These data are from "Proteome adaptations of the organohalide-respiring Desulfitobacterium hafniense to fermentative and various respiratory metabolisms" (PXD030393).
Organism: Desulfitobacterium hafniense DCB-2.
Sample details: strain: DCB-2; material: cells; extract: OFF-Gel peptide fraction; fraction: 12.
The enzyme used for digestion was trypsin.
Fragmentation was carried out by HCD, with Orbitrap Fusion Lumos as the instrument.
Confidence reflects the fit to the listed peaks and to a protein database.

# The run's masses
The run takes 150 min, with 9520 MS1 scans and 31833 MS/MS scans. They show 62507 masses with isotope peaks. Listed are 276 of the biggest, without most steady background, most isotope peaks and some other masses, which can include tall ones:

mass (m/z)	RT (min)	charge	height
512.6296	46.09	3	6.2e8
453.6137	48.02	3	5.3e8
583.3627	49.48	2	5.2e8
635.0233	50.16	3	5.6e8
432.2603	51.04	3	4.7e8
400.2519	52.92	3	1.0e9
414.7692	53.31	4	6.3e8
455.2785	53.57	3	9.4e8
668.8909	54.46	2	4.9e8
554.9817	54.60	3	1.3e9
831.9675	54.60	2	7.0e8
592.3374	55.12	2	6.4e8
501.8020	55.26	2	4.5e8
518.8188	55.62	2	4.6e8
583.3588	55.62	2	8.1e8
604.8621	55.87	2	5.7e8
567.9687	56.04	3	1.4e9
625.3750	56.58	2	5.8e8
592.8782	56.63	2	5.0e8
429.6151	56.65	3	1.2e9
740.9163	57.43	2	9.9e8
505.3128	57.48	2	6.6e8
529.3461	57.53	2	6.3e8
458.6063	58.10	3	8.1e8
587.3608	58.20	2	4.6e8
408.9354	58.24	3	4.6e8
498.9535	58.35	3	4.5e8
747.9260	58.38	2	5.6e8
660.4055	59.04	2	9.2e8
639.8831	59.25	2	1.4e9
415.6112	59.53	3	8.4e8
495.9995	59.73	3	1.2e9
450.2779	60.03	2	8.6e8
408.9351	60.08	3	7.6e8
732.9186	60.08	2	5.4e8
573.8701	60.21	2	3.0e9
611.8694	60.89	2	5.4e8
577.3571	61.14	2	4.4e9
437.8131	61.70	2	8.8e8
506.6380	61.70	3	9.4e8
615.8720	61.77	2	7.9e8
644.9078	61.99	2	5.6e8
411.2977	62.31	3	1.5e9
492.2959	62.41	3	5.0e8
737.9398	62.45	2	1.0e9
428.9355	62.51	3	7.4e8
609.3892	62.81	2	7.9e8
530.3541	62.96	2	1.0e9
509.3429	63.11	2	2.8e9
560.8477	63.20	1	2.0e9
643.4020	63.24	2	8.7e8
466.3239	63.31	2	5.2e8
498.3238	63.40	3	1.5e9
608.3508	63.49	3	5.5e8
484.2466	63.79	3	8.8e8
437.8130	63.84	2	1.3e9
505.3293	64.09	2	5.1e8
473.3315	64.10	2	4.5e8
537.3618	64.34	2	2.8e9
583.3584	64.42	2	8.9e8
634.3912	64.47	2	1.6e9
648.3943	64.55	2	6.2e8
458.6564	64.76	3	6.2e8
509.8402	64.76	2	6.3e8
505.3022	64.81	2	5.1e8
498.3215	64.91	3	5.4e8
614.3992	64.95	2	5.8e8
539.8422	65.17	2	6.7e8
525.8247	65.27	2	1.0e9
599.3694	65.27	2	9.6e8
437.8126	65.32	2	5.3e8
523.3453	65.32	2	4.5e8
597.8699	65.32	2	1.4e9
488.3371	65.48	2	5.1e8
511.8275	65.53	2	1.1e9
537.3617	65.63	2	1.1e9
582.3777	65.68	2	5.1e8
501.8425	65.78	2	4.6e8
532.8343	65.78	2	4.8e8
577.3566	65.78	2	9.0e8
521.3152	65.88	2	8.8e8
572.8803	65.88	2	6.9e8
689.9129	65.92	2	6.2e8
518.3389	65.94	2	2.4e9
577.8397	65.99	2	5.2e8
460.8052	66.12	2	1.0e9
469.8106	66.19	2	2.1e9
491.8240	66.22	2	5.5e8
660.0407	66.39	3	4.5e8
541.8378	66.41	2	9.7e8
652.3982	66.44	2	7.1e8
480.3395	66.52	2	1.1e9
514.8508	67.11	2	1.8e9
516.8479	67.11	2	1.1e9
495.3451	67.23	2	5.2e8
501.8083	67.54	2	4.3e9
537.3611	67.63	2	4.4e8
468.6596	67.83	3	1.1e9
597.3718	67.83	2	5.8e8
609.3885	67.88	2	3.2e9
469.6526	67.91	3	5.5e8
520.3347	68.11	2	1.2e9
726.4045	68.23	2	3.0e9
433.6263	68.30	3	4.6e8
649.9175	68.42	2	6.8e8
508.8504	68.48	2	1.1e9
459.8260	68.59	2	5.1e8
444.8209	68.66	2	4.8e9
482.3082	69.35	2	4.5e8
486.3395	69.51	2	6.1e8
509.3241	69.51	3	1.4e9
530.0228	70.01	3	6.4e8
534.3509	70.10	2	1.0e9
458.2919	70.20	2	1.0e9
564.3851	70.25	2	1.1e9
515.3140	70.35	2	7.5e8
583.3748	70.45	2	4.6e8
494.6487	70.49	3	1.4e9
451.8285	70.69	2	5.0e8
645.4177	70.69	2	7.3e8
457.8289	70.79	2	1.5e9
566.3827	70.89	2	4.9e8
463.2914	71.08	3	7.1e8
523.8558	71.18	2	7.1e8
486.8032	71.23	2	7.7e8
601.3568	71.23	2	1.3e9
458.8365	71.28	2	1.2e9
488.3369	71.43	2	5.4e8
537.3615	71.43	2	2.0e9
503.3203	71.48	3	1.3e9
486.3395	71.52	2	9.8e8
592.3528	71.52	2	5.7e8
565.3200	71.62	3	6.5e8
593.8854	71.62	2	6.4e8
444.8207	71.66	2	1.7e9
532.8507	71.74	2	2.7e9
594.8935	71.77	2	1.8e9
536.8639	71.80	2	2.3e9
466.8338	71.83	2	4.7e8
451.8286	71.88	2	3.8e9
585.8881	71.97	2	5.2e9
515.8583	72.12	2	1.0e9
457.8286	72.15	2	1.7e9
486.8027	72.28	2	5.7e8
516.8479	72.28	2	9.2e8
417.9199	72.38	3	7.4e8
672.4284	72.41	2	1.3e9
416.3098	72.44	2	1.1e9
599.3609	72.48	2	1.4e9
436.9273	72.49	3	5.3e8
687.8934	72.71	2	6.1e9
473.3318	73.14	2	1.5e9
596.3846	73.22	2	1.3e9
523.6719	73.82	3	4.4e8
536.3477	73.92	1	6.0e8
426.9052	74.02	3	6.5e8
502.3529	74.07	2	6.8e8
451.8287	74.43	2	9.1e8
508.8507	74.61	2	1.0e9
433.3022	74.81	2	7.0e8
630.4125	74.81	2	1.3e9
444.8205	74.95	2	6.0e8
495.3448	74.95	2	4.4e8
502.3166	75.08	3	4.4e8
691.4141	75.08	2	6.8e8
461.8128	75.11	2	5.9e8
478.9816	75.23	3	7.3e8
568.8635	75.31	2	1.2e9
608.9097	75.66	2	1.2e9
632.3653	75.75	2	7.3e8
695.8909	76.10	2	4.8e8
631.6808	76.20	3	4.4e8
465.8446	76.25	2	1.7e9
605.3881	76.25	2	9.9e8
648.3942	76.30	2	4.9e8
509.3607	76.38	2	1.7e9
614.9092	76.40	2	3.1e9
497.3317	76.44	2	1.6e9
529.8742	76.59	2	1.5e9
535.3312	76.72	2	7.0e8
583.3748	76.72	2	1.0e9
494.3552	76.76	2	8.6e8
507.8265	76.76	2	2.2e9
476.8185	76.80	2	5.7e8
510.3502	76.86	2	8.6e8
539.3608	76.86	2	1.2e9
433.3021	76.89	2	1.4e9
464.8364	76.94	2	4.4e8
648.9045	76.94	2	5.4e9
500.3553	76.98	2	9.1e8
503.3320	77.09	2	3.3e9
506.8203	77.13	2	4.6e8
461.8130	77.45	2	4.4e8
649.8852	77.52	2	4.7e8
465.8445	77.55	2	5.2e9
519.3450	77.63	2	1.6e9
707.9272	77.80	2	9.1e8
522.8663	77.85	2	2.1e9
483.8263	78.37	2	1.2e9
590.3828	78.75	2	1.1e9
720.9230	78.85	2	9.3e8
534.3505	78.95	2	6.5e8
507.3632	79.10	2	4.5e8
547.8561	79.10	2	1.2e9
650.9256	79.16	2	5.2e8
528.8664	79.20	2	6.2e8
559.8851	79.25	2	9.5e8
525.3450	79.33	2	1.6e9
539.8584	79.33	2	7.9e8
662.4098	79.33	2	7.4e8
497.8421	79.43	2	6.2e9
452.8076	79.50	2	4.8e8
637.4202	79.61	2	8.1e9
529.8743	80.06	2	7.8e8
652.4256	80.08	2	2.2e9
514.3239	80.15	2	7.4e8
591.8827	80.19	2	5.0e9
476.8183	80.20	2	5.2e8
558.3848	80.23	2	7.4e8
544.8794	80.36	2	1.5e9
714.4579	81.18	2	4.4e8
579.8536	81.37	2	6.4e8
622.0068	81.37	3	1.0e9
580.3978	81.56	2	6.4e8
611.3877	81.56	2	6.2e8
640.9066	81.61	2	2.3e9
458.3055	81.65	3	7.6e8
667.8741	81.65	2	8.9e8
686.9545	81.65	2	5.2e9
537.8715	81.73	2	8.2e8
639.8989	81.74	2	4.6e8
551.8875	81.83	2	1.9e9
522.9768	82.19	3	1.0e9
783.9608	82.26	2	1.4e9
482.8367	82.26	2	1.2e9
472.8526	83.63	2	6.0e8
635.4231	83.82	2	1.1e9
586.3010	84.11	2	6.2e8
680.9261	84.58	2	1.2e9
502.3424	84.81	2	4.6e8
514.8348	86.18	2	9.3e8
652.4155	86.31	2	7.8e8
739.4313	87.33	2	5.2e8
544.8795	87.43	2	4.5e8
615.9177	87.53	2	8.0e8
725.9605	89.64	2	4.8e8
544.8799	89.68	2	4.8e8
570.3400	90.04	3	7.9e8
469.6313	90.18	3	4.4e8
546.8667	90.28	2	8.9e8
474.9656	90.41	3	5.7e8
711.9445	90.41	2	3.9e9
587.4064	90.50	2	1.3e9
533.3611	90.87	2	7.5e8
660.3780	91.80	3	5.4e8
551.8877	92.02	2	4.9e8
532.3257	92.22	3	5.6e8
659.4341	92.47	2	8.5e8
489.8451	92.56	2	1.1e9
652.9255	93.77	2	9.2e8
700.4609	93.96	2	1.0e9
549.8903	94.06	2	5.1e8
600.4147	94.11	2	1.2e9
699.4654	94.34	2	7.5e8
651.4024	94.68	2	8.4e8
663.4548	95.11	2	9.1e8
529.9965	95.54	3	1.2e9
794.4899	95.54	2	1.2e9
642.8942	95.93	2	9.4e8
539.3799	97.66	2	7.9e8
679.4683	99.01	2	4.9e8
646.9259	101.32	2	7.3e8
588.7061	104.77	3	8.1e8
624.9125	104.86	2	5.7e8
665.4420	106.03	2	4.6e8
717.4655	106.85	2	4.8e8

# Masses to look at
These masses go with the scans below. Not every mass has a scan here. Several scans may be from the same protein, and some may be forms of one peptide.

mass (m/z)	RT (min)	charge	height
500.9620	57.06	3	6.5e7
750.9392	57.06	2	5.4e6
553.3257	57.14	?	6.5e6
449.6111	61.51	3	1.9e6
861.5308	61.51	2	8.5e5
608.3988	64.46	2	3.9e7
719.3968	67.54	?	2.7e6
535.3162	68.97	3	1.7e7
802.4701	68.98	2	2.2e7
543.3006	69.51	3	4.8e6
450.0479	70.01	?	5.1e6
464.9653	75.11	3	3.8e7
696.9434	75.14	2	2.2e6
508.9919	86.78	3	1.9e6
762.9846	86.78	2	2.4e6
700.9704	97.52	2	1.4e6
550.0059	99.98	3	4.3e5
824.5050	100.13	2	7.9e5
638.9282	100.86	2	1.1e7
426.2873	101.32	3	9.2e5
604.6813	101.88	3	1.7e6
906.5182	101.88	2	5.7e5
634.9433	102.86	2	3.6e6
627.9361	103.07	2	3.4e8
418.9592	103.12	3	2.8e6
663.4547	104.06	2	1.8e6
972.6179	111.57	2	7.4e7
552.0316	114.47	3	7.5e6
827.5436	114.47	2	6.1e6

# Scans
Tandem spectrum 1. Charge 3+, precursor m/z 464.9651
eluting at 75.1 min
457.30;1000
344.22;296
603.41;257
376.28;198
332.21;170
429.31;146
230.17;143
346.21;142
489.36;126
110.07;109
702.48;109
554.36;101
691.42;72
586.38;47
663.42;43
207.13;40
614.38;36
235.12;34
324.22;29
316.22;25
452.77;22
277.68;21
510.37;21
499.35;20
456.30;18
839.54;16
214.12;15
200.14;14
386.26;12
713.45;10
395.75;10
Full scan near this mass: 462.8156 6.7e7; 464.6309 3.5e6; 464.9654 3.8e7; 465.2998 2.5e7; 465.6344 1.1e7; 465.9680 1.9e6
Fragment ions: 376.28 y1, 489.36 y2, 603.41 y3, 702.48 y4, 839.54 y5, 344.22 b1, 457.30 b2, 554.36 b3, 691.42 b4, 346.21 b4++, 395.75 b5++, 452.77 b6++, 586.38 y3-NH3, 316.22 a1, 429.31 a2, 663.42 a4, 207.13 internal PH-CO, 214.12 internal VN, 235.12 internal PH, 110.07 imm. H, 230.17 intact tag
Ranking:
#1 (+229.16)-NLPHVNLK(+229.16) 0.99
Protein: Pyridoxal phosphate homeostasis protein (Dhaf_4047, B8FT41)

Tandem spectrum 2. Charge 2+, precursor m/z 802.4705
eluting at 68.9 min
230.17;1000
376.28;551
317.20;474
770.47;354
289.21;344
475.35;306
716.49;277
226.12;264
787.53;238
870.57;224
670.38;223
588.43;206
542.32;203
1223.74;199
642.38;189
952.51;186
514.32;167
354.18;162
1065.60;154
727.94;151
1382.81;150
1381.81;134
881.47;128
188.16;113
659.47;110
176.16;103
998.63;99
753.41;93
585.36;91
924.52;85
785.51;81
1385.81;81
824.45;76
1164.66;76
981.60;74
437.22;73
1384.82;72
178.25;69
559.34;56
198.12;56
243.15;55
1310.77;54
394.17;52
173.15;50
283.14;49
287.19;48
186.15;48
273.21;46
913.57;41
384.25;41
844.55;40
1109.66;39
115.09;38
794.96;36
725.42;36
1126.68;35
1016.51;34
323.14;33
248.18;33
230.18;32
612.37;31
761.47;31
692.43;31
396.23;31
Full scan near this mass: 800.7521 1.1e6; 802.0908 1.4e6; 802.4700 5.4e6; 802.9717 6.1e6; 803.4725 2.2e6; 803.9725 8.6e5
Fragment ions: 376.28 y1, 475.35 y2, 588.43 y3, 659.47 y4, 716.49 y5, 787.53 y6, 317.20 b1, 542.32 b3, 670.38 b4, 1016.51 b8, 870.57 y7-CH4SO, 998.63 y8-CH4SO, 1126.68 y9-CH4SO, 1223.74 y10-CH4SO, 753.41 b5-CH4SO, 824.45 b6-CH4SO, 881.47 b7-CH4SO, 952.51 b8-CH4SO, 1065.60 b9-CH4SO, 1164.66 b10-CH4SO, 289.21 a1, 514.32 a3, 642.38 a4, 770.47 prec-CH4SO++, 354.18 internal PQQ, 230.17 intact tag
Ranking:
#1 (+229.16)-SPQQM(+15.99)AGALVK(+229.16) 0.99
Protein: Hydrogenase, Fe-only (Dhaf_4621, B8FXM1)

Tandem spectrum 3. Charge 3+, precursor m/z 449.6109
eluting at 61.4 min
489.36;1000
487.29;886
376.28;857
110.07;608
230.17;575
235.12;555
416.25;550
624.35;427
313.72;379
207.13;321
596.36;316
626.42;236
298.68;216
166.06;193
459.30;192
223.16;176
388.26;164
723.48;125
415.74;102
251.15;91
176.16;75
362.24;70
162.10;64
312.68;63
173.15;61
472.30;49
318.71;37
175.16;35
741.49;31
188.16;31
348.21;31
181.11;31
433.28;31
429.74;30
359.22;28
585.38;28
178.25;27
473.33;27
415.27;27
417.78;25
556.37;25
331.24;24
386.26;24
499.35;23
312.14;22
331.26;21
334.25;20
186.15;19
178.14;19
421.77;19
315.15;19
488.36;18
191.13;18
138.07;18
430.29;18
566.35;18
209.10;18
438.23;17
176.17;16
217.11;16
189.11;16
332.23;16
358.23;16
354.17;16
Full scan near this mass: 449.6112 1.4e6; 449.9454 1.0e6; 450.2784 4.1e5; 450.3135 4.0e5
Fragment ions: 376.28 y1, 489.36 y2, 626.42 y3, 313.72 y3++, 723.48 y4, 362.24 y4++, 416.25 b1, 487.29 b2, 624.35 b3, 312.68 b3++, 429.74 b5++, 388.26 a1, 459.30 a2, 596.36 a3, 181.11 internal AH-CO, 207.13 internal HP-CO, 209.10 internal AH, 223.16 internal HI-CO, 235.12 internal HP, 251.15 internal HI, 348.21 internal PHI, 110.07 imm. H, 230.17 intact tag
Ranking:
#1 (+229.16)-WAHPHIK(+229.16) 0.99
Protein: D-amino-acid transaminase (Dhaf_4429, B8FVN2)

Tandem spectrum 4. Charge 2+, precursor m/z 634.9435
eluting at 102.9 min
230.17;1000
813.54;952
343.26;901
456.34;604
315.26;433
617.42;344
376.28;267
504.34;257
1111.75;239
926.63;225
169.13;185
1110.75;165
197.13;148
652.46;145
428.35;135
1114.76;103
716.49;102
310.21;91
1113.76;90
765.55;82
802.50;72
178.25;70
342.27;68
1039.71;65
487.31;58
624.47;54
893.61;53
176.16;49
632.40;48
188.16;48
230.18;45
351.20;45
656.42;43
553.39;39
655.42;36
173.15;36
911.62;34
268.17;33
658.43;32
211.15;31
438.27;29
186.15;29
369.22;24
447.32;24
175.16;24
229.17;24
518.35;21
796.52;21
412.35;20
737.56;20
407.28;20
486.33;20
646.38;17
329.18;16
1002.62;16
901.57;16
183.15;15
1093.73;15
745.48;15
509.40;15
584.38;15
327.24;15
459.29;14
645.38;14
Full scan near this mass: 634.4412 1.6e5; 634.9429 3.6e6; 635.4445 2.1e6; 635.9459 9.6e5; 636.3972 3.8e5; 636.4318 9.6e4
Fragment ions: 376.28 y1, 504.34 y2, 617.42 y3, 716.49 y4, 813.54 y5, 407.28 y5++, 926.63 y6, 343.26 b1, 456.34 b2, 553.39 b3, 652.46 b4, 765.55 b5, 893.61 b6, 486.33 y2-H2O, 487.31 y2-NH3, 796.52 y5-NH3, 315.26 a1, 428.35 a2, 624.47 a4, 737.56 a5, 169.13 internal PV-CO, 183.15 internal LP-CO, 197.13 internal PV, 211.15 internal LP, 310.21 internal LPV, 438.27 internal PVLQ, 230.17 intact tag
Ranking:
#1 (+229.16)-LLPVLQK(+229.16) 0.99
Protein: DEAD/DEAH box helicase domain protein (Dhaf_2927, B8FYM7)

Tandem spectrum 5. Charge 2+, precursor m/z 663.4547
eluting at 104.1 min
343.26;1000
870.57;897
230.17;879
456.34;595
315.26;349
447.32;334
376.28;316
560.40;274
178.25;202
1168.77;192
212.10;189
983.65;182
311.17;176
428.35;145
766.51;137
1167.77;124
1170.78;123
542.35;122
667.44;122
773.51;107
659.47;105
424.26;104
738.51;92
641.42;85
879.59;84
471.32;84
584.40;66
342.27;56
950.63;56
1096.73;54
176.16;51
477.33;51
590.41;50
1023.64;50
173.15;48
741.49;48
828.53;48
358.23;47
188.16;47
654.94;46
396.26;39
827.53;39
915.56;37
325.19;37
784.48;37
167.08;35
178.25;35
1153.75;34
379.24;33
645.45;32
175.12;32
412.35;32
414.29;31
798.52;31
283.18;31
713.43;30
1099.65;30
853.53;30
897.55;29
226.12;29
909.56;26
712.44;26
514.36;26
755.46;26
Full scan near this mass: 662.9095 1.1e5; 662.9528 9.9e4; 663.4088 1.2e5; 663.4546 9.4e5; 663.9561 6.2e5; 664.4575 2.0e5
Fragment ions: 376.28 y1, 447.32 y2, 560.40 y3, 659.47 y4, 773.51 y5, 870.57 y6, 983.65 y7, 343.26 b1, 456.34 b2, 667.44 b4, 766.51 b5, 879.59 b6, 950.63 b7, 315.26 a1, 428.35 a2, 738.51 a5, 654.94 prec-NH3++, 212.10 internal PN, 311.17 internal PNV, 325.19 internal LPN, 424.26 internal LPNV, 230.17 intact tag
Ranking:
#1 (+229.16)-LLPNVLAK(+229.16) 0.99
Protein: D-amino-acid transaminase (Dhaf_4429, B8FVN2)

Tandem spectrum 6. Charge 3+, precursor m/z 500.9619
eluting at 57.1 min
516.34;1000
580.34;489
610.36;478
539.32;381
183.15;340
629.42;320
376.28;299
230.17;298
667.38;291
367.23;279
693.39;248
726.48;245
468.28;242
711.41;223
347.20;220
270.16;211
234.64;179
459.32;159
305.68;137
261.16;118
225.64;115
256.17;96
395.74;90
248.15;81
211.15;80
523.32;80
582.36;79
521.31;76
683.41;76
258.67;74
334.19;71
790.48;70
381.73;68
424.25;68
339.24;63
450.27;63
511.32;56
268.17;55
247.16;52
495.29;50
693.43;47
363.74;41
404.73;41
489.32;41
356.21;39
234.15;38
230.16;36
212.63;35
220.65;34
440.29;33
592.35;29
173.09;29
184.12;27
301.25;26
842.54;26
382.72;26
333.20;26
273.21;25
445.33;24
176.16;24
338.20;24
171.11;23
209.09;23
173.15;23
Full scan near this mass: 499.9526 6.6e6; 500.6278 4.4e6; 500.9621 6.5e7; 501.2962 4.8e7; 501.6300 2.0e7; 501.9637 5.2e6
Fragment ions: 376.28 y1, 523.32 y2, 580.34 y3, 693.43 y4, 790.48 y5, 395.74 y5++, 367.23 b1, 184.12 b1++, 468.28 b2, 234.64 b2++, 539.32 b3, 270.16 b3++, 610.36 b4, 305.68 b4++, 711.41 b5, 356.21 b5++, 404.73 b6++, 459.32 y2-CH4SO, 516.34 y3-CH4SO, 629.42 y4-CH4SO, 726.48 y5-CH4SO, 363.74 y5-CH4SO++, 450.27 b2-H2O, 225.64 b2-H2O++, 521.31 b3-H2O, 261.16 b3-H2O++, 592.35 b4-H2O, 693.39 b5-H2O, 347.20 b5-H2O++, 339.24 a1, 440.29 a2, 511.32 a3, 582.36 a4, 683.41 a5, 495.29 prec-NH3+++, 171.11 internal LG, 173.09 internal TA, 183.15 internal PL-CO, 211.15 internal PL, 268.17 internal PLG, 230.17 intact tag
Ranking:
#1 (+229.16)-HTAATPLGM(+15.99)K(+229.16) 0.99
Protein: Thioesterase superfamily protein (Dhaf_3066, B8G028)

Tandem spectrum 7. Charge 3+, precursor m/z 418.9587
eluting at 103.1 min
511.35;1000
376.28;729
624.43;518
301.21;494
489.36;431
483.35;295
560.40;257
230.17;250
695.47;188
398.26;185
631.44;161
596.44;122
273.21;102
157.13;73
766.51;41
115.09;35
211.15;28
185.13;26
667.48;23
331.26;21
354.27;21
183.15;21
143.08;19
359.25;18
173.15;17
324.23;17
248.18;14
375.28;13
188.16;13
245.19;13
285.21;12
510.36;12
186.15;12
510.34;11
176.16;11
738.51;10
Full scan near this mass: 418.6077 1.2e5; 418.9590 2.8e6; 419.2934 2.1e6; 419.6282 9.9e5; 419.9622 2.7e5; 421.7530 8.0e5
Fragment ions: 376.28 y1, 489.36 y2, 245.19 y2++, 560.40 y3, 631.44 y4, 301.21 b1, 398.26 b2, 511.35 b3, 624.43 b4, 695.47 b5, 766.51 b6, 359.25 y1-NH3, 273.21 a1, 483.35 a3, 596.44 a4, 667.48 a5, 738.51 a6, 115.09 internal AA-CO, 143.08 internal AA, 157.13 internal LA-CO, 183.15 internal PL-CO, 185.13 internal LA, 211.15 internal PL, 324.23 internal PLL, 230.17 intact tag
Ranking:
#1 (+229.16)-APLLAALK(+229.16) 0.99
Protein: Ferritin (Dhaf_2260, B8FST0)

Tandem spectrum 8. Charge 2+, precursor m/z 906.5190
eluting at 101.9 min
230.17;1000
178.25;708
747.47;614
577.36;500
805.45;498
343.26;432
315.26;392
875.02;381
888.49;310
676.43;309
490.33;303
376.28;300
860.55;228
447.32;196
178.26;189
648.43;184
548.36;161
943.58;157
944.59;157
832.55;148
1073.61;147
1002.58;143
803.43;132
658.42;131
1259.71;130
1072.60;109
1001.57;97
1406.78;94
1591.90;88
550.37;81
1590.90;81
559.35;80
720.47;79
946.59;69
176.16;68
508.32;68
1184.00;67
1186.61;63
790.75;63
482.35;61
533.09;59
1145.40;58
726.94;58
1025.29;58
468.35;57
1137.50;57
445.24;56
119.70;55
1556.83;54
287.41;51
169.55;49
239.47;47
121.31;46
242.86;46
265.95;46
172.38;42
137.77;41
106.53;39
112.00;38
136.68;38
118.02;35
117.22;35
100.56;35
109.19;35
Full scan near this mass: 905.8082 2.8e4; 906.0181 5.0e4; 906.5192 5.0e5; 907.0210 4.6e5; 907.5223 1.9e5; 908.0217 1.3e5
Fragment ions: 376.28 y1, 447.32 y2, 548.36 y3, 805.45 y5, 343.26 b1, 490.33 b2, 577.36 b3, 676.43 b4, 747.47 b5, 860.55 b6, 888.49 y6-CH4SO, 1001.57 y7-CH4SO, 1072.60 y8-CH4SO, 559.35 b3-H2O, 658.42 b4-H2O, 943.58 b7-CH4SO, 315.26 a1, 648.43 a4, 832.55 a6, 230.17 intact tag, 944.59 b7-CH4SO isotope
Ranking:
#1 (+229.16)-IFSVAIM(+15.99)PC(+57.02)TAK(+229.16) 0.99
Protein: Hydrogenase, Fe-only (Dhaf_4621, B8FXM1)

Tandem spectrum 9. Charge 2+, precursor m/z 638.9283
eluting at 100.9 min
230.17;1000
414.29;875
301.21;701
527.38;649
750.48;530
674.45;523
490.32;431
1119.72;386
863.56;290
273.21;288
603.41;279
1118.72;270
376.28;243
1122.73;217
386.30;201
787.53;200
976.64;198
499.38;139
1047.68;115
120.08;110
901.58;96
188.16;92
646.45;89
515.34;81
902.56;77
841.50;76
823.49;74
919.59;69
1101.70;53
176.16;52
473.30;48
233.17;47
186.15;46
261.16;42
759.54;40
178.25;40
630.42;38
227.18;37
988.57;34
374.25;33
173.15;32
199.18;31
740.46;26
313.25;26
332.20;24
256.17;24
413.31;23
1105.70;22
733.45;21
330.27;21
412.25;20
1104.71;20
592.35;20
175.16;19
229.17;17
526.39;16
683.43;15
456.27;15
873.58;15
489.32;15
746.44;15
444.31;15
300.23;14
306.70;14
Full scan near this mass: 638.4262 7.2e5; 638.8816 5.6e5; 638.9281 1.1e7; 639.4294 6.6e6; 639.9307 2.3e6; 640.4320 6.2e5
Fragment ions: 376.28 y1, 490.32 y2, 603.41 y3, 750.48 y4, 863.56 y5, 976.64 y6, 301.21 b1, 414.29 b2, 527.38 b3, 674.45 b4, 787.53 b5, 901.58 b6, 473.30 y2-NH3, 733.45 y4-NH3, 273.21 a1, 386.30 a2, 499.38 a3, 646.45 a4, 759.54 a5, 873.58 a6, 630.42 prec-NH3++, 199.18 internal LI-CO, 227.18 internal LI, 233.17 internal IF-CO, 261.16 internal IF, 374.25 internal LIF, 120.08 imm. F, 230.17 intact tag
Ranking:
#1 (+229.16)-ALIFINK(+229.16) 0.99
Protein: DEAD/DEAH box helicase domain protein (Dhaf_2927, B8FYM7)

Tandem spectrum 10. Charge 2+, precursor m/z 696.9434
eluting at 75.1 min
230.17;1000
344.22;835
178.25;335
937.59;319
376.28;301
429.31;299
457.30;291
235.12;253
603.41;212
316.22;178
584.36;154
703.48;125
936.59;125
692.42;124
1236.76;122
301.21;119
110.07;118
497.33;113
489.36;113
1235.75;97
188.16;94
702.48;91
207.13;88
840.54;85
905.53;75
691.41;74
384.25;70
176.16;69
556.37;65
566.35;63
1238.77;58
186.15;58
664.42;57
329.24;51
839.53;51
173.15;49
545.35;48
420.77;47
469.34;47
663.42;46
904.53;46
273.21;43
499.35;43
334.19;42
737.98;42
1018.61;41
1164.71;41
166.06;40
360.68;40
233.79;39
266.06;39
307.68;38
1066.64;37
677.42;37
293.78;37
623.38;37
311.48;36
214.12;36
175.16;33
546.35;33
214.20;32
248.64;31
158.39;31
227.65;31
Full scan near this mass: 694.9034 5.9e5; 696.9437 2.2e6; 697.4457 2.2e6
Same neutral mass as scan 1, in a different charge state and at about the same time. Recurring here: scan 1's b1, b2, b4, y1, y2, y3, y4 and y5.
Fragment ions: 376.28 y1, 489.36 y2, 603.41 y3, 702.48 y4, 839.53 y5, 936.59 y6, 344.22 b1, 457.30 b2, 691.41 b4, 904.53 b6, 316.22 a1, 429.31 a2, 663.42 a4, 334.19 internal PHV, 110.07 imm. H, 230.17 intact tag
Ranking:
#1 (+229.16)-NLPHVNLK(+229.16) 0.99
Protein: Pyridoxal phosphate homeostasis protein (Dhaf_4047, B8FT41)

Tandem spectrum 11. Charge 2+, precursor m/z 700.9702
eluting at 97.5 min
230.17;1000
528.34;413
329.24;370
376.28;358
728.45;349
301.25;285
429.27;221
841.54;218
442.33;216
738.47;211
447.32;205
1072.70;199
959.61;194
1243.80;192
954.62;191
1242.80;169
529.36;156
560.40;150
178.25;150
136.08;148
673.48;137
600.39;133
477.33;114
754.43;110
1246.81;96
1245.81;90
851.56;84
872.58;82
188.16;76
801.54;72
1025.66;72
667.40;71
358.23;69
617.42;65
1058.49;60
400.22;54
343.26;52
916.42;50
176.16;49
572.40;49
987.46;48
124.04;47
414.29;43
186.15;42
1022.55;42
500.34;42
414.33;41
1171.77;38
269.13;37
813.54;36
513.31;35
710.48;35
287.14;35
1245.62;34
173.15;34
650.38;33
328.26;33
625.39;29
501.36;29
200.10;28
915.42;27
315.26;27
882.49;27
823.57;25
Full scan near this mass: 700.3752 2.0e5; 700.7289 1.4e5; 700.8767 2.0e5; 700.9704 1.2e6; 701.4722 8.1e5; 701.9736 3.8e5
Fragment ions: 376.28 y1, 447.32 y2, 560.40 y3, 673.48 y4, 801.54 y5, 872.58 y6, 959.61 y7, 1072.70 y8, 329.24 b1, 442.33 b2, 529.36 b3, 600.39 b4, 728.45 b5, 841.54 b6, 954.62 b7, 1025.66 b8, 528.34 y8-NH3++, 301.25 a1, 414.33 a2, 501.36 a3, 572.40 a4, 813.54 a6, 200.10 internal AQ, 269.13 internal SAQ-H2O, 287.14 internal SAQ, 400.22 internal LSAQ, 230.17 intact tag
Ranking:
#1 (+229.16)-VLSAQLLAK(+229.16) 0.99
Protein: acetyl-CoA C-acetyltransferase (Dhaf_0602, B8FV22)

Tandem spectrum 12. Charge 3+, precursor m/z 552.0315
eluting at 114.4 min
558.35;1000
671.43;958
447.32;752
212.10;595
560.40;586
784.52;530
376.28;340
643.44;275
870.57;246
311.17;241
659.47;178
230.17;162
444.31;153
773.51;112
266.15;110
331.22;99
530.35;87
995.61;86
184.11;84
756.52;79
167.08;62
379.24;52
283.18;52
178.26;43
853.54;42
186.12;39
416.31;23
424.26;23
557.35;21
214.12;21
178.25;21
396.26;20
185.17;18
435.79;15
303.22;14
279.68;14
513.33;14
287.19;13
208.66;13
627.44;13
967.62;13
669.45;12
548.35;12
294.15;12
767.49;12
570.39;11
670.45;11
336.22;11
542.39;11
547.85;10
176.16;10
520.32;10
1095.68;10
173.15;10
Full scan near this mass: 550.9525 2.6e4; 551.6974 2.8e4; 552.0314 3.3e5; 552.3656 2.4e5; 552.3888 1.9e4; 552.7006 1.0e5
Against scan 5, the neutral mass is about 328.18 Da heavier. Shared peaks include that scan's y1, y2, y3, y4, y5 and y6. Shifted by that mass: that scan's b1 to 671.43 (b4 here), b2 to 784.52 (b5 here), b4 to 995.61 (b7 here).
Fragment ions: 376.28 y1, 447.32 y2, 560.40 y3, 659.47 y4, 773.51 y5, 870.57 y6, 435.79 y6++, 331.22 b1, 444.31 b2, 558.35 b3, 671.43 b4, 784.52 b5, 995.61 b7, 542.39 y3-H2O, 853.54 y6-NH3, 767.49 b5-NH3, 303.22 a1, 416.31 a2, 530.35 a3, 643.44 a4, 756.52 a5, 967.62 a7, 184.11 internal PN-CO, 186.12 internal NV-CO, 212.10 internal PN, 214.12 internal NV, 311.17 internal PNV, 424.26 internal LPNV, 230.17 intact tag
Ranking:
#1 (+229.16)-TLNLLPNVLAK(+229.16) 0.99
Protein: D-amino-acid transaminase (Dhaf_4429, B8FVN2)

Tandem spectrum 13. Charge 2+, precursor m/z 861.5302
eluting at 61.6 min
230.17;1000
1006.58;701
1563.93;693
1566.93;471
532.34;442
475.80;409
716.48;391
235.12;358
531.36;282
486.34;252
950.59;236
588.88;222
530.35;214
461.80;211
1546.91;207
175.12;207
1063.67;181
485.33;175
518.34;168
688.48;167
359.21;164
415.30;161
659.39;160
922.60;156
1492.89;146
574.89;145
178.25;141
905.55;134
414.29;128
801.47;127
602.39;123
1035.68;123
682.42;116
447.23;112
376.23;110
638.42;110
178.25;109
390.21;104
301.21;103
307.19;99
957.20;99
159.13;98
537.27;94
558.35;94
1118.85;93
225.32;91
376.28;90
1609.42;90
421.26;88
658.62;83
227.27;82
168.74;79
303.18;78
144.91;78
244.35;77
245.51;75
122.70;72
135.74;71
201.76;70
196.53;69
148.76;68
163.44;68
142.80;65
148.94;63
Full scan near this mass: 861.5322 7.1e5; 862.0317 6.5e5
Fragment ions: 175.12 y1, 303.18 y3, 390.21 y4, 447.23 y5, 659.39 y7, 1006.58 y10, 682.42 y11++, 359.21 b1, 716.48 b2, 950.59 b4, 1063.67 b5, 588.88 b6++, 638.42 b7++, 688.48 a2, 922.60 a4, 1035.68 a5, 230.17 intact tag
Ranking:
#1 (+229.16)-EK(+229.16)PHIIVGSAGR 0.99
Protein: DEAD/DEAH box helicase domain protein (Dhaf_2927, B8FYM7)

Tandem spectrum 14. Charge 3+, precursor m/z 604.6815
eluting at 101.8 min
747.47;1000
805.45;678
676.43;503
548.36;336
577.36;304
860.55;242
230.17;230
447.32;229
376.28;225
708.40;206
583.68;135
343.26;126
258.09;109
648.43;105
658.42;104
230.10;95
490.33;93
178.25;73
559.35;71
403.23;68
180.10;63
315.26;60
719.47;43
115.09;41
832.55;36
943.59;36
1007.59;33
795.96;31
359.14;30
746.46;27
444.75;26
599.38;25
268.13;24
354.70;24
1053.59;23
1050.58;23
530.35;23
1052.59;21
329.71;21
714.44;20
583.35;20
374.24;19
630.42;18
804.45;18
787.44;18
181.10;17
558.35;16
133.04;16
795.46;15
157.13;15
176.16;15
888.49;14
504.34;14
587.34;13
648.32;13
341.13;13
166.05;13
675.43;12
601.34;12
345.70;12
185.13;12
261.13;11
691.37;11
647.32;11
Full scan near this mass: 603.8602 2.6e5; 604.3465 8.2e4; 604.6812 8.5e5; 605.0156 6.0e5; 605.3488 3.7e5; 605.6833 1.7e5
The same neutral mass as scan 8, in a different charge state and at about the same time. Recurring here: scan 8's b3, b4, b5, b6, y1, y2, y3 and y5.
Fragment ions: 376.28 y1, 447.32 y2, 548.36 y3, 708.40 y4, 354.70 y4++, 805.45 y5, 403.23 y5++, 343.26 b1, 490.33 b2, 577.36 b3, 676.43 b4, 747.47 b5, 860.55 b6, 1007.59 b7, 530.35 y3-H2O, 691.37 y4-NH3, 345.70 y4-H2O++, 787.44 y5-H2O, 888.49 y6-CH4SO, 559.35 b3-H2O, 658.42 b4-H2O, 943.59 b7-CH4SO, 315.26 a1, 648.43 a4, 719.47 a5, 832.55 a6, 583.35 prec-CH4SO+++, 157.13 internal AI-CO, 185.13 internal AI, 230.10 internal PC(+57.02)-CO, 258.09 internal PC(+57.02), 261.13 internal IM(+15.99), 341.13 internal PC(+57.02)T-H2O, 359.14 internal PC(+57.02)T, 133.04 imm. C(cam), 230.17 intact tag
Ranking:
#1 (+229.16)-IFSVAIM(+15.99)PC(+57.02)TAK(+229.16) 0.99
Protein: Hydrogenase, Fe-only (Dhaf_4621, B8FXM1)

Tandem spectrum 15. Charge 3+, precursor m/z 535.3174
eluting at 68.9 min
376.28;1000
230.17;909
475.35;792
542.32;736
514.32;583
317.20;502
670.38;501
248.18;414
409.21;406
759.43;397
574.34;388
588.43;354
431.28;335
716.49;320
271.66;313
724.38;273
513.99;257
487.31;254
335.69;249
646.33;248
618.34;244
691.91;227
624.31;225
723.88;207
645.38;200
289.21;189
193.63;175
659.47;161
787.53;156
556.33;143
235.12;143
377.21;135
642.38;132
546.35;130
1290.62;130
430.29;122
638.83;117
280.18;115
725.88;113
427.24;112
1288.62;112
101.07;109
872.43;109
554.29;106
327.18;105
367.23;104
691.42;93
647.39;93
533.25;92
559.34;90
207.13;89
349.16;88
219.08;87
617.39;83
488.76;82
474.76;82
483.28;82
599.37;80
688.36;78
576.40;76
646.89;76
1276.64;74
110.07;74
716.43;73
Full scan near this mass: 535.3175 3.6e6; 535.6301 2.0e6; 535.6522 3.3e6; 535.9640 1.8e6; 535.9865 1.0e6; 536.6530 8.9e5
The same neutral mass as scan 2, at another charge and at about the same time. The peaks in common include scan 2's b3, b4, y1, y2, y3, y4, y5 and y6.
Fragment ions: 376.28 y1, 475.35 y2, 588.43 y3, 659.47 y4, 716.49 y5, 787.53 y6, 317.20 b1, 542.32 b3, 670.38 b4, 289.21 a1, 514.32 a3, 642.38 a4, 513.99 prec-CH4SO+++, 101.07 imm. Q, 230.17 intact tag
Ranking:
#1 (+229.16)-SPQQM(+15.99)AGALVK(+229.16) 0.99
Protein: Hydrogenase, Fe-only (Dhaf_4621, B8FXM1)

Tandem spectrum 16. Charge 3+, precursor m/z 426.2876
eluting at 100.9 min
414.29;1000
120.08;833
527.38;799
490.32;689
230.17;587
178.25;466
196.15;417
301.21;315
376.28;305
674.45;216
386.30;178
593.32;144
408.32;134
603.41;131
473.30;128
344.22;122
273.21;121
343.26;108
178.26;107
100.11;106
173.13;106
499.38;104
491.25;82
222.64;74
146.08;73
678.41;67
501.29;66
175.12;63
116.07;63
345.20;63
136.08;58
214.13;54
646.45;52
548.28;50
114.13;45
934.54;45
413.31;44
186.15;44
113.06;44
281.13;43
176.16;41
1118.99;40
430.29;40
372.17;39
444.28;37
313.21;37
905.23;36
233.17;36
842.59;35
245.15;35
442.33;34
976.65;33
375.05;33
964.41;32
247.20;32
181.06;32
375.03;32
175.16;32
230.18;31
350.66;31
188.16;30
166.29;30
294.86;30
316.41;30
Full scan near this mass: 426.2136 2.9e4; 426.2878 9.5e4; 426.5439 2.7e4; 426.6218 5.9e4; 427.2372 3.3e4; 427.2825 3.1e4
Same neutral mass as scan 9, in a different charge state and at about the same time. Shared peaks include scan 9's b1, b2, b3, b4, y1, y2 and y3.
Fragment ions: 376.28 y1, 490.32 y2, 603.41 y3, 301.21 b1, 414.29 b2, 527.38 b3, 674.45 b4, 473.30 y2-NH3, 273.21 a1, 386.30 a2, 499.38 a3, 646.45 a4, 120.08 imm. F, 230.17 intact tag
Ranking:
#1 (+229.16)-ALIFINK(+229.16) 0.98
Protein: DEAD/DEAH box helicase domain protein (Dhaf_2927, B8FYM7)

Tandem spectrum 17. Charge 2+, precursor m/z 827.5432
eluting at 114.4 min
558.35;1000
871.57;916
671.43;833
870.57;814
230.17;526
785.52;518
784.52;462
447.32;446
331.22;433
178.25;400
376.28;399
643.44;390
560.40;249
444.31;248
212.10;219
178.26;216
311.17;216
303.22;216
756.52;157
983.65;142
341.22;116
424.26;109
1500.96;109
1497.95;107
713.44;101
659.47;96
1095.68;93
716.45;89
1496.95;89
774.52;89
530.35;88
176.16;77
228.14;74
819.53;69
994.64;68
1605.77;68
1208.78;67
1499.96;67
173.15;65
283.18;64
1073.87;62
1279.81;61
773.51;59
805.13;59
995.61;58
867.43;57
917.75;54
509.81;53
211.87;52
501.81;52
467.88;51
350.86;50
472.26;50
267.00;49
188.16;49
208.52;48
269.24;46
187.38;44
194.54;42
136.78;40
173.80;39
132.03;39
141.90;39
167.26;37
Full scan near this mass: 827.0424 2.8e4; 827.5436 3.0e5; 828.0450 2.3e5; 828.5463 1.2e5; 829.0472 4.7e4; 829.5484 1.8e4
Same neutral mass as scan 12, in a different charge state and at about the same time. Shared peaks include that scan's b5, b7, y1, y2, y3, y4, y5 and y6.
Fragment ions: 376.28 y1, 447.32 y2, 560.40 y3, 659.47 y4, 773.51 y5, 870.57 y6, 983.65 y7, 331.22 b1, 444.31 b2, 558.35 b3, 671.43 b4, 784.52 b5, 995.61 b7, 303.22 a1, 530.35 a3, 643.44 a4, 756.52 a5, 212.10 internal PN, 228.14 internal LN, 311.17 internal PNV, 341.22 internal LNL, 424.26 internal LPNV, 230.17 intact tag
Ranking:
#1 (+229.16)-TLNLLPNVLAK(+229.16) 0.99
Protein: D-amino-acid transaminase (Dhaf_4429, B8FVN2)

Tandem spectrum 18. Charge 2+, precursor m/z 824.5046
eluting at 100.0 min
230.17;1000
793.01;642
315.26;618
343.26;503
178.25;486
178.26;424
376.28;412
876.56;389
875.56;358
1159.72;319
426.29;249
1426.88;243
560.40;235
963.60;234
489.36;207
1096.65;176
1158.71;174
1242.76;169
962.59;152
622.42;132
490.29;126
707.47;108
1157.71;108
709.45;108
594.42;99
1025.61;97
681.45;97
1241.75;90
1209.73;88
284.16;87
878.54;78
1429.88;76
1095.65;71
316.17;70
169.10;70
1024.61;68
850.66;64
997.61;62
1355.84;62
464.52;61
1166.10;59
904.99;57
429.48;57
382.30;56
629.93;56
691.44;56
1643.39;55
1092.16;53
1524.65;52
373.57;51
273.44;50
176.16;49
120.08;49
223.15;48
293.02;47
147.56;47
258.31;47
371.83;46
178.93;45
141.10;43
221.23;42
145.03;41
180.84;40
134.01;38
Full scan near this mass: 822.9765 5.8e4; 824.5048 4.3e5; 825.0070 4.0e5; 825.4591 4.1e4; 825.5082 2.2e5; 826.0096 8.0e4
Fragment ions: 376.28 y1, 489.36 y2, 560.40 y3, 707.47 y4, 875.56 y6, 962.59 y7, 1158.71 y9, 343.26 b1, 490.29 b2, 1241.75 y10-CH4SO, 426.29 b2-CH4SO, 622.42 b4-CH4SO, 709.45 b5-CH4SO, 1024.61 b8-CH4SO, 1095.65 b9-CH4SO, 315.26 a1, 284.16 internal PVS, 316.17 internal PAF, 120.08 imm. F, 230.17 intact tag, 876.56 y6 isotope
Ranking:
#1 (+229.16)-IM(+15.99)PVSPAFAIK(+229.16) 0.99
Protein: acetyl-CoA C-acetyltransferase (Dhaf_0602, B8FV22)

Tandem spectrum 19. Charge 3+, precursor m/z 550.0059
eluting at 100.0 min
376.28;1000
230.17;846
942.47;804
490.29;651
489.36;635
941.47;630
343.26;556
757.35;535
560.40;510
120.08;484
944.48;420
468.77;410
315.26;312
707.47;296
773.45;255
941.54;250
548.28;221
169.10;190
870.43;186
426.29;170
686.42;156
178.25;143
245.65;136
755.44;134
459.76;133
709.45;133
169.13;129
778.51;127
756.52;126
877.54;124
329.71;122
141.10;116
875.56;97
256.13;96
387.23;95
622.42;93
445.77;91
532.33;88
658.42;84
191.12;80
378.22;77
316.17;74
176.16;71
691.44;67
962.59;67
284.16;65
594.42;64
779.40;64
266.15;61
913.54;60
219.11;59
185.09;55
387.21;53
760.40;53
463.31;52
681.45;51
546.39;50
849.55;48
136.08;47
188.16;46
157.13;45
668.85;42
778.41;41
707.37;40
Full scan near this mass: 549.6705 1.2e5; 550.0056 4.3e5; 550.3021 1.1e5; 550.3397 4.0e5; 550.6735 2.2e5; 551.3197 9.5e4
Same neutral mass as scan 18, at another charge and at about the same time. The peaks in common include that scan's b1, b2, y1, y2, y3, y4, y6 and y7.
Fragment ions: 376.28 y1, 489.36 y2, 560.40 y3, 707.47 y4, 778.51 y5, 875.56 y6, 962.59 y7, 343.26 b1, 490.29 b2, 686.42 b4, 773.45 b5, 941.54 b7, 426.29 b2-CH4SO, 622.42 b4-CH4SO, 709.45 b5-CH4SO, 755.44 b5-H2O, 877.54 b7-CH4SO, 315.26 a1, 658.42 a4, 913.54 a7, 141.10 internal PA-CO, 169.10 internal PA, 185.09 internal SP, 191.12 internal AF-CO, 219.11 internal AF, 256.13 internal SPA, 266.15 internal PVS-H2O, 284.16 internal PVS, 316.17 internal PAF, 387.21 internal PAFA, 120.08 imm. F, 230.17 intact tag
Ranking:
#1 (+229.16)-IM(+15.99)PVSPAFAIK(+229.16) 0.99
Protein: acetyl-CoA C-acetyltransferase (Dhaf_0602, B8FV22)

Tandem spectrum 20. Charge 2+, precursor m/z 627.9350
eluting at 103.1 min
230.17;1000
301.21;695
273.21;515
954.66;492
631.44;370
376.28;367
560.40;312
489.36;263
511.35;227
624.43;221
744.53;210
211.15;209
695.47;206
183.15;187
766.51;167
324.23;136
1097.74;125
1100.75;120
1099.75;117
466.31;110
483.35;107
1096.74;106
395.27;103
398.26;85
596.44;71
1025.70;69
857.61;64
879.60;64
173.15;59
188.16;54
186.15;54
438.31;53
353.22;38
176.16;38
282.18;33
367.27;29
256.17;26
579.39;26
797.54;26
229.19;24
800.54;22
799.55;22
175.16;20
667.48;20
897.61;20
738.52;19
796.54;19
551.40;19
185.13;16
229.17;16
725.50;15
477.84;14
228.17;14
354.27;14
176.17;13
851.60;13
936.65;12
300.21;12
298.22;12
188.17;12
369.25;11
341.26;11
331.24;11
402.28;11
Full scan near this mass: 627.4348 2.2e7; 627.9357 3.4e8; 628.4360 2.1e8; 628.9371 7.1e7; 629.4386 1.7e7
Same neutral mass as scan 7, in a different charge state and at about the same time. Shared peaks include scan 7's b3, b4, b5, b6, y1, y2, y3 and y4.
Fragment ions: 376.28 y1, 489.36 y2, 560.40 y3, 631.44 y4, 744.53 y5, 857.61 y6, 954.66 y7, 477.84 y7++, 301.21 b1, 398.26 b2, 511.35 b3, 624.43 b4, 695.47 b5, 766.51 b6, 879.60 b7, 273.21 a1, 483.35 a3, 596.44 a4, 667.48 a5, 738.52 a6, 851.60 a7, 183.15 internal PL-CO, 185.13 internal LA, 211.15 internal PL, 256.17 internal LAA, 298.22 internal LLA, 324.23 internal PLL, 369.25 internal LLAA, 395.27 internal PLLA, 466.31 internal PLLAA, 579.39 internal PLLAAL, 230.17 intact tag
Ranking:
#1 (+229.16)-APLLAALK(+229.16) 0.99
Protein: Ferritin (Dhaf_2260, B8FST0)

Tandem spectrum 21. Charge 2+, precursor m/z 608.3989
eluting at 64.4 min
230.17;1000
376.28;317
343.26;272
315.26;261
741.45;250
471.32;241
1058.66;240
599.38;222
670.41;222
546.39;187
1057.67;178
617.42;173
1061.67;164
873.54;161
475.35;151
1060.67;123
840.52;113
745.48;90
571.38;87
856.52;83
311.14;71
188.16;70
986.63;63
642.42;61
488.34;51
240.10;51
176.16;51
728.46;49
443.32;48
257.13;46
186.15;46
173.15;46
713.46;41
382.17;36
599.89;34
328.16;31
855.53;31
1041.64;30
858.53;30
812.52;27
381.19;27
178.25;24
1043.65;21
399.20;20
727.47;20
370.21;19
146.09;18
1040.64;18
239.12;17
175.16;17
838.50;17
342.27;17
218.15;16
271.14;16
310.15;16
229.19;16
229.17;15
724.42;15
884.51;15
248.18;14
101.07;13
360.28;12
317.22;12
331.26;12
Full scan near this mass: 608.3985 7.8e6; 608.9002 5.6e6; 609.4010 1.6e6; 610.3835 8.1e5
Fragment ions: 376.28 y1, 475.35 y2, 546.39 y3, 617.42 y4, 745.48 y5, 873.54 y6, 343.26 b1, 471.32 b2, 599.38 b3, 670.41 b4, 741.45 b5, 840.52 b6, 728.46 y5-NH3, 856.52 y6-NH3, 724.42 b5-NH3, 315.26 a1, 443.32 a2, 571.38 a3, 642.42 a4, 713.46 a5, 812.52 a6, 599.89 prec-NH3++, 257.13 internal QQ, 271.14 internal QAA, 328.16 internal QQA, 370.21 internal QAAV, 399.20 internal QQAA, 101.07 imm. Q, 230.17 intact tag
Ranking:
#1 (+229.16)-IQQAAVK(+229.16) 0.99
Protein: Pyridoxal phosphate homeostasis protein (Dhaf_4047, B8FT41)

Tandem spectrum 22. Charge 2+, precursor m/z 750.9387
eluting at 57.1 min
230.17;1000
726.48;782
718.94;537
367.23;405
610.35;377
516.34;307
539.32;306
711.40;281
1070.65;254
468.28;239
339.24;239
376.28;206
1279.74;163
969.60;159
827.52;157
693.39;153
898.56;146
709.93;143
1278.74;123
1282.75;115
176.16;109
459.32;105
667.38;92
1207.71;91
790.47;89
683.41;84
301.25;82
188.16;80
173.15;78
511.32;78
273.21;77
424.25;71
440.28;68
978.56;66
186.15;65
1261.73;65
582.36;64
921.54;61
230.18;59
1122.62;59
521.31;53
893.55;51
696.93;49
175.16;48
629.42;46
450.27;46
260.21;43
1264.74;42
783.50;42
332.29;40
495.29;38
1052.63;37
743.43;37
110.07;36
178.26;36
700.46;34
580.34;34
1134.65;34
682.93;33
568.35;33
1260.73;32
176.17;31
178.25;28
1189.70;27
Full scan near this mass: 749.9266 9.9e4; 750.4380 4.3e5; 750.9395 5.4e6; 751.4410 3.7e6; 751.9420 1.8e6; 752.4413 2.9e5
The same neutral mass as scan 6, in a different charge state and at about the same time. Shared peaks include that scan's b1, b2, b3, b4, b5, y1, y3 and y5.
Fragment ions: 376.28 y1, 580.34 y3, 790.47 y5, 1134.65 y9, 367.23 b1, 468.28 b2, 539.32 b3, 610.35 b4, 711.40 b5, 921.54 b7, 978.56 b8, 459.32 y2-CH4SO, 516.34 y3-CH4SO, 629.42 y4-CH4SO, 726.48 y5-CH4SO, 827.52 y6-CH4SO, 898.56 y7-CH4SO, 969.60 y8-CH4SO, 1070.65 y9-CH4SO, 450.27 b2-H2O, 521.31 b3-H2O, 693.39 b5-H2O, 339.24 a1, 440.28 a2, 511.32 a3, 582.36 a4, 683.41 a5, 893.55 a7, 718.94 prec-CH4SO++, 110.07 imm. H, 230.17 intact tag
Ranking:
#1 (+229.16)-HTAATPLGM(+15.99)K(+229.16) 0.99
Protein: Thioesterase superfamily protein (Dhaf_3066, B8G028)

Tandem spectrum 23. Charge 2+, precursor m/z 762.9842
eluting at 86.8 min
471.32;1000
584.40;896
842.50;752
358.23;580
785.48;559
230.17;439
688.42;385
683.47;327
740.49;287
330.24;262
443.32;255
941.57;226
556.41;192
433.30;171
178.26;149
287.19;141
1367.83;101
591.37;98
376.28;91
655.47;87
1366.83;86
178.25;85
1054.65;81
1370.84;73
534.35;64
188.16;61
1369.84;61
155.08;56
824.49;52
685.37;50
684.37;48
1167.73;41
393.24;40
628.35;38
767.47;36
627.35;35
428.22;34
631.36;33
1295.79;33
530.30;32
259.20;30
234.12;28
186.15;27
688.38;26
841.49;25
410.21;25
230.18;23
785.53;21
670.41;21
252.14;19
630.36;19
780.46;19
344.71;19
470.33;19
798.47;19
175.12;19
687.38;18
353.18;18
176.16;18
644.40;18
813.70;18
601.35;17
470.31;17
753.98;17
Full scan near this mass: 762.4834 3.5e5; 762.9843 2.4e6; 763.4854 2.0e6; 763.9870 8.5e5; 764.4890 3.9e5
Fragment ions: 376.28 y1, 433.30 y2, 534.35 y3, 591.37 y4, 688.42 y5, 785.48 y6, 393.24 y6++, 842.50 y7, 941.57 y8, 1054.65 y9, 1167.73 y10, 287.19 b1, 358.23 b2, 471.32 b3, 584.40 b4, 683.47 b5, 740.49 b6, 670.41 y5-H2O, 767.47 y6-H2O, 824.49 y7-H2O, 259.20 a1, 330.24 a2, 443.32 a3, 556.41 a4, 655.47 a5, 753.98 prec-H2O++, 155.08 internal GP, 252.14 internal GPP, 353.18 internal PPGT, 410.21 internal PPGTG, 230.17 intact tag
Ranking:
#1 (+229.16)-GALLVGPPGTGK(+229.16) 0.99
Protein: ATP-dependent zinc metalloprotease FtsH (ftsH, B8G231)

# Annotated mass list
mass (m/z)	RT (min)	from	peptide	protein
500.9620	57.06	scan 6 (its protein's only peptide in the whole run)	(+229.16)-HTAATPLGM(+15.99)K(+229.16)	Thioesterase superfamily protein (B8G028) (rests on one peptide)
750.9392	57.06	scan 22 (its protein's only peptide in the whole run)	(+229.16)-HTAATPLGM(+15.99)K(+229.16)	Thioesterase superfamily protein (B8G028) (rests on one peptide)
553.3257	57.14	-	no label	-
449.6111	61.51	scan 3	(+229.16)-WAHPHIK(+229.16)	D-amino-acid transaminase (B8FVN2)
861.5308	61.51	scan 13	(+229.16)-EK(+229.16)PHIIVGSAGR	DEAD/DEAH box helicase domain protein (B8FYM7)
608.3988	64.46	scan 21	(+229.16)-IQQAAVK(+229.16)	Pyridoxal phosphate homeostasis protein (B8FT41)
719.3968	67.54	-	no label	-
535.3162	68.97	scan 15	(+229.16)-SPQQM(+15.99)AGALVK(+229.16)	Hydrogenase, Fe-only (B8FXM1)
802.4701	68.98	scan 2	(+229.16)-SPQQM(+15.99)AGALVK(+229.16)	Hydrogenase, Fe-only (B8FXM1)
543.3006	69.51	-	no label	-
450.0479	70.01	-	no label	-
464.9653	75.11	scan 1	(+229.16)-NLPHVNLK(+229.16)	Pyridoxal phosphate homeostasis protein (B8FT41)
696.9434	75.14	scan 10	(+229.16)-NLPHVNLK(+229.16)	Pyridoxal phosphate homeostasis protein (B8FT41)
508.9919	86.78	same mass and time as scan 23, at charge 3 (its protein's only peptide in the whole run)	(+229.16)-GALLVGPPGTGK(+229.16)	ftsH (rests on one peptide)
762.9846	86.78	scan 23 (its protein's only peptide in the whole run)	(+229.16)-GALLVGPPGTGK(+229.16)	ftsH (rests on one peptide)
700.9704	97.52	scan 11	(+229.16)-VLSAQLLAK(+229.16)	acetyl-CoA C-acetyltransferase (B8FV22)
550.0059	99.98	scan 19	(+229.16)-IM(+15.99)PVSPAFAIK(+229.16)	acetyl-CoA C-acetyltransferase (B8FV22)
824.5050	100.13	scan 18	(+229.16)-IM(+15.99)PVSPAFAIK(+229.16)	acetyl-CoA C-acetyltransferase (B8FV22)
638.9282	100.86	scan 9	(+229.16)-ALIFINK(+229.16)	DEAD/DEAH box helicase domain protein (B8FYM7)
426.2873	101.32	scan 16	(+229.16)-ALIFINK(+229.16)	DEAD/DEAH box helicase domain protein (B8FYM7)
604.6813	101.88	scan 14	(+229.16)-IFSVAIM(+15.99)PC(+57.02)TAK(+229.16)	Hydrogenase, Fe-only (B8FXM1)
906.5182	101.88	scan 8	(+229.16)-IFSVAIM(+15.99)PC(+57.02)TAK(+229.16)	Hydrogenase, Fe-only (B8FXM1)
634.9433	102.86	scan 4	(+229.16)-LLPVLQK(+229.16)	DEAD/DEAH box helicase domain protein (B8FYM7)
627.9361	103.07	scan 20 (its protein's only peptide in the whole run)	(+229.16)-APLLAALK(+229.16)	Ferritin (B8FST0) (rests on one peptide)
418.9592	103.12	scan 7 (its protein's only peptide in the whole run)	(+229.16)-APLLAALK(+229.16)	Ferritin (B8FST0) (rests on one peptide)
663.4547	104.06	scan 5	(+229.16)-LLPNVLAK(+229.16)	D-amino-acid transaminase (B8FVN2)
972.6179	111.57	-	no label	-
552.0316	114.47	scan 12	(+229.16)-TLNLLPNVLAK(+229.16)	D-amino-acid transaminase (B8FVN2)
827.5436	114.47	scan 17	(+229.16)-TLNLLPNVLAK(+229.16)	D-amino-acid transaminase (B8FVN2)

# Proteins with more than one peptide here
- Scans 1, 10 and 21: 2 peptides of Pyridoxal phosphate homeostasis protein (Dhaf_4047, B8FT41). These scans cover residues 14-20 and 189-196 of its 233 residues.
- Scans 2, 8, 14 and 15: 2 peptides of Hydrogenase, Fe-only (Dhaf_4621, B8FXM1). These scans cover residues 250-260 and 274-285 of its 527 residues.
- Scans 3, 5, 12 and 17: 3 peptides of D-amino-acid transaminase (Dhaf_4429, B8FVN2). These scans cover residues 144-161 of its 295 residues.
- Scans 4, 9, 13 and 16: 3 peptides of DEAD/DEAH box helicase domain protein (Dhaf_2927, B8FYM7). These scans cover residues 63-69, 127-138 and 251-257 of its 443 residues.
- Scans 11, 18 and 19: 2 peptides of acetyl-CoA C-acetyltransferase (Dhaf_0602, B8FV22). These scans cover residues 221-229 and 300-310 of its 435 residues.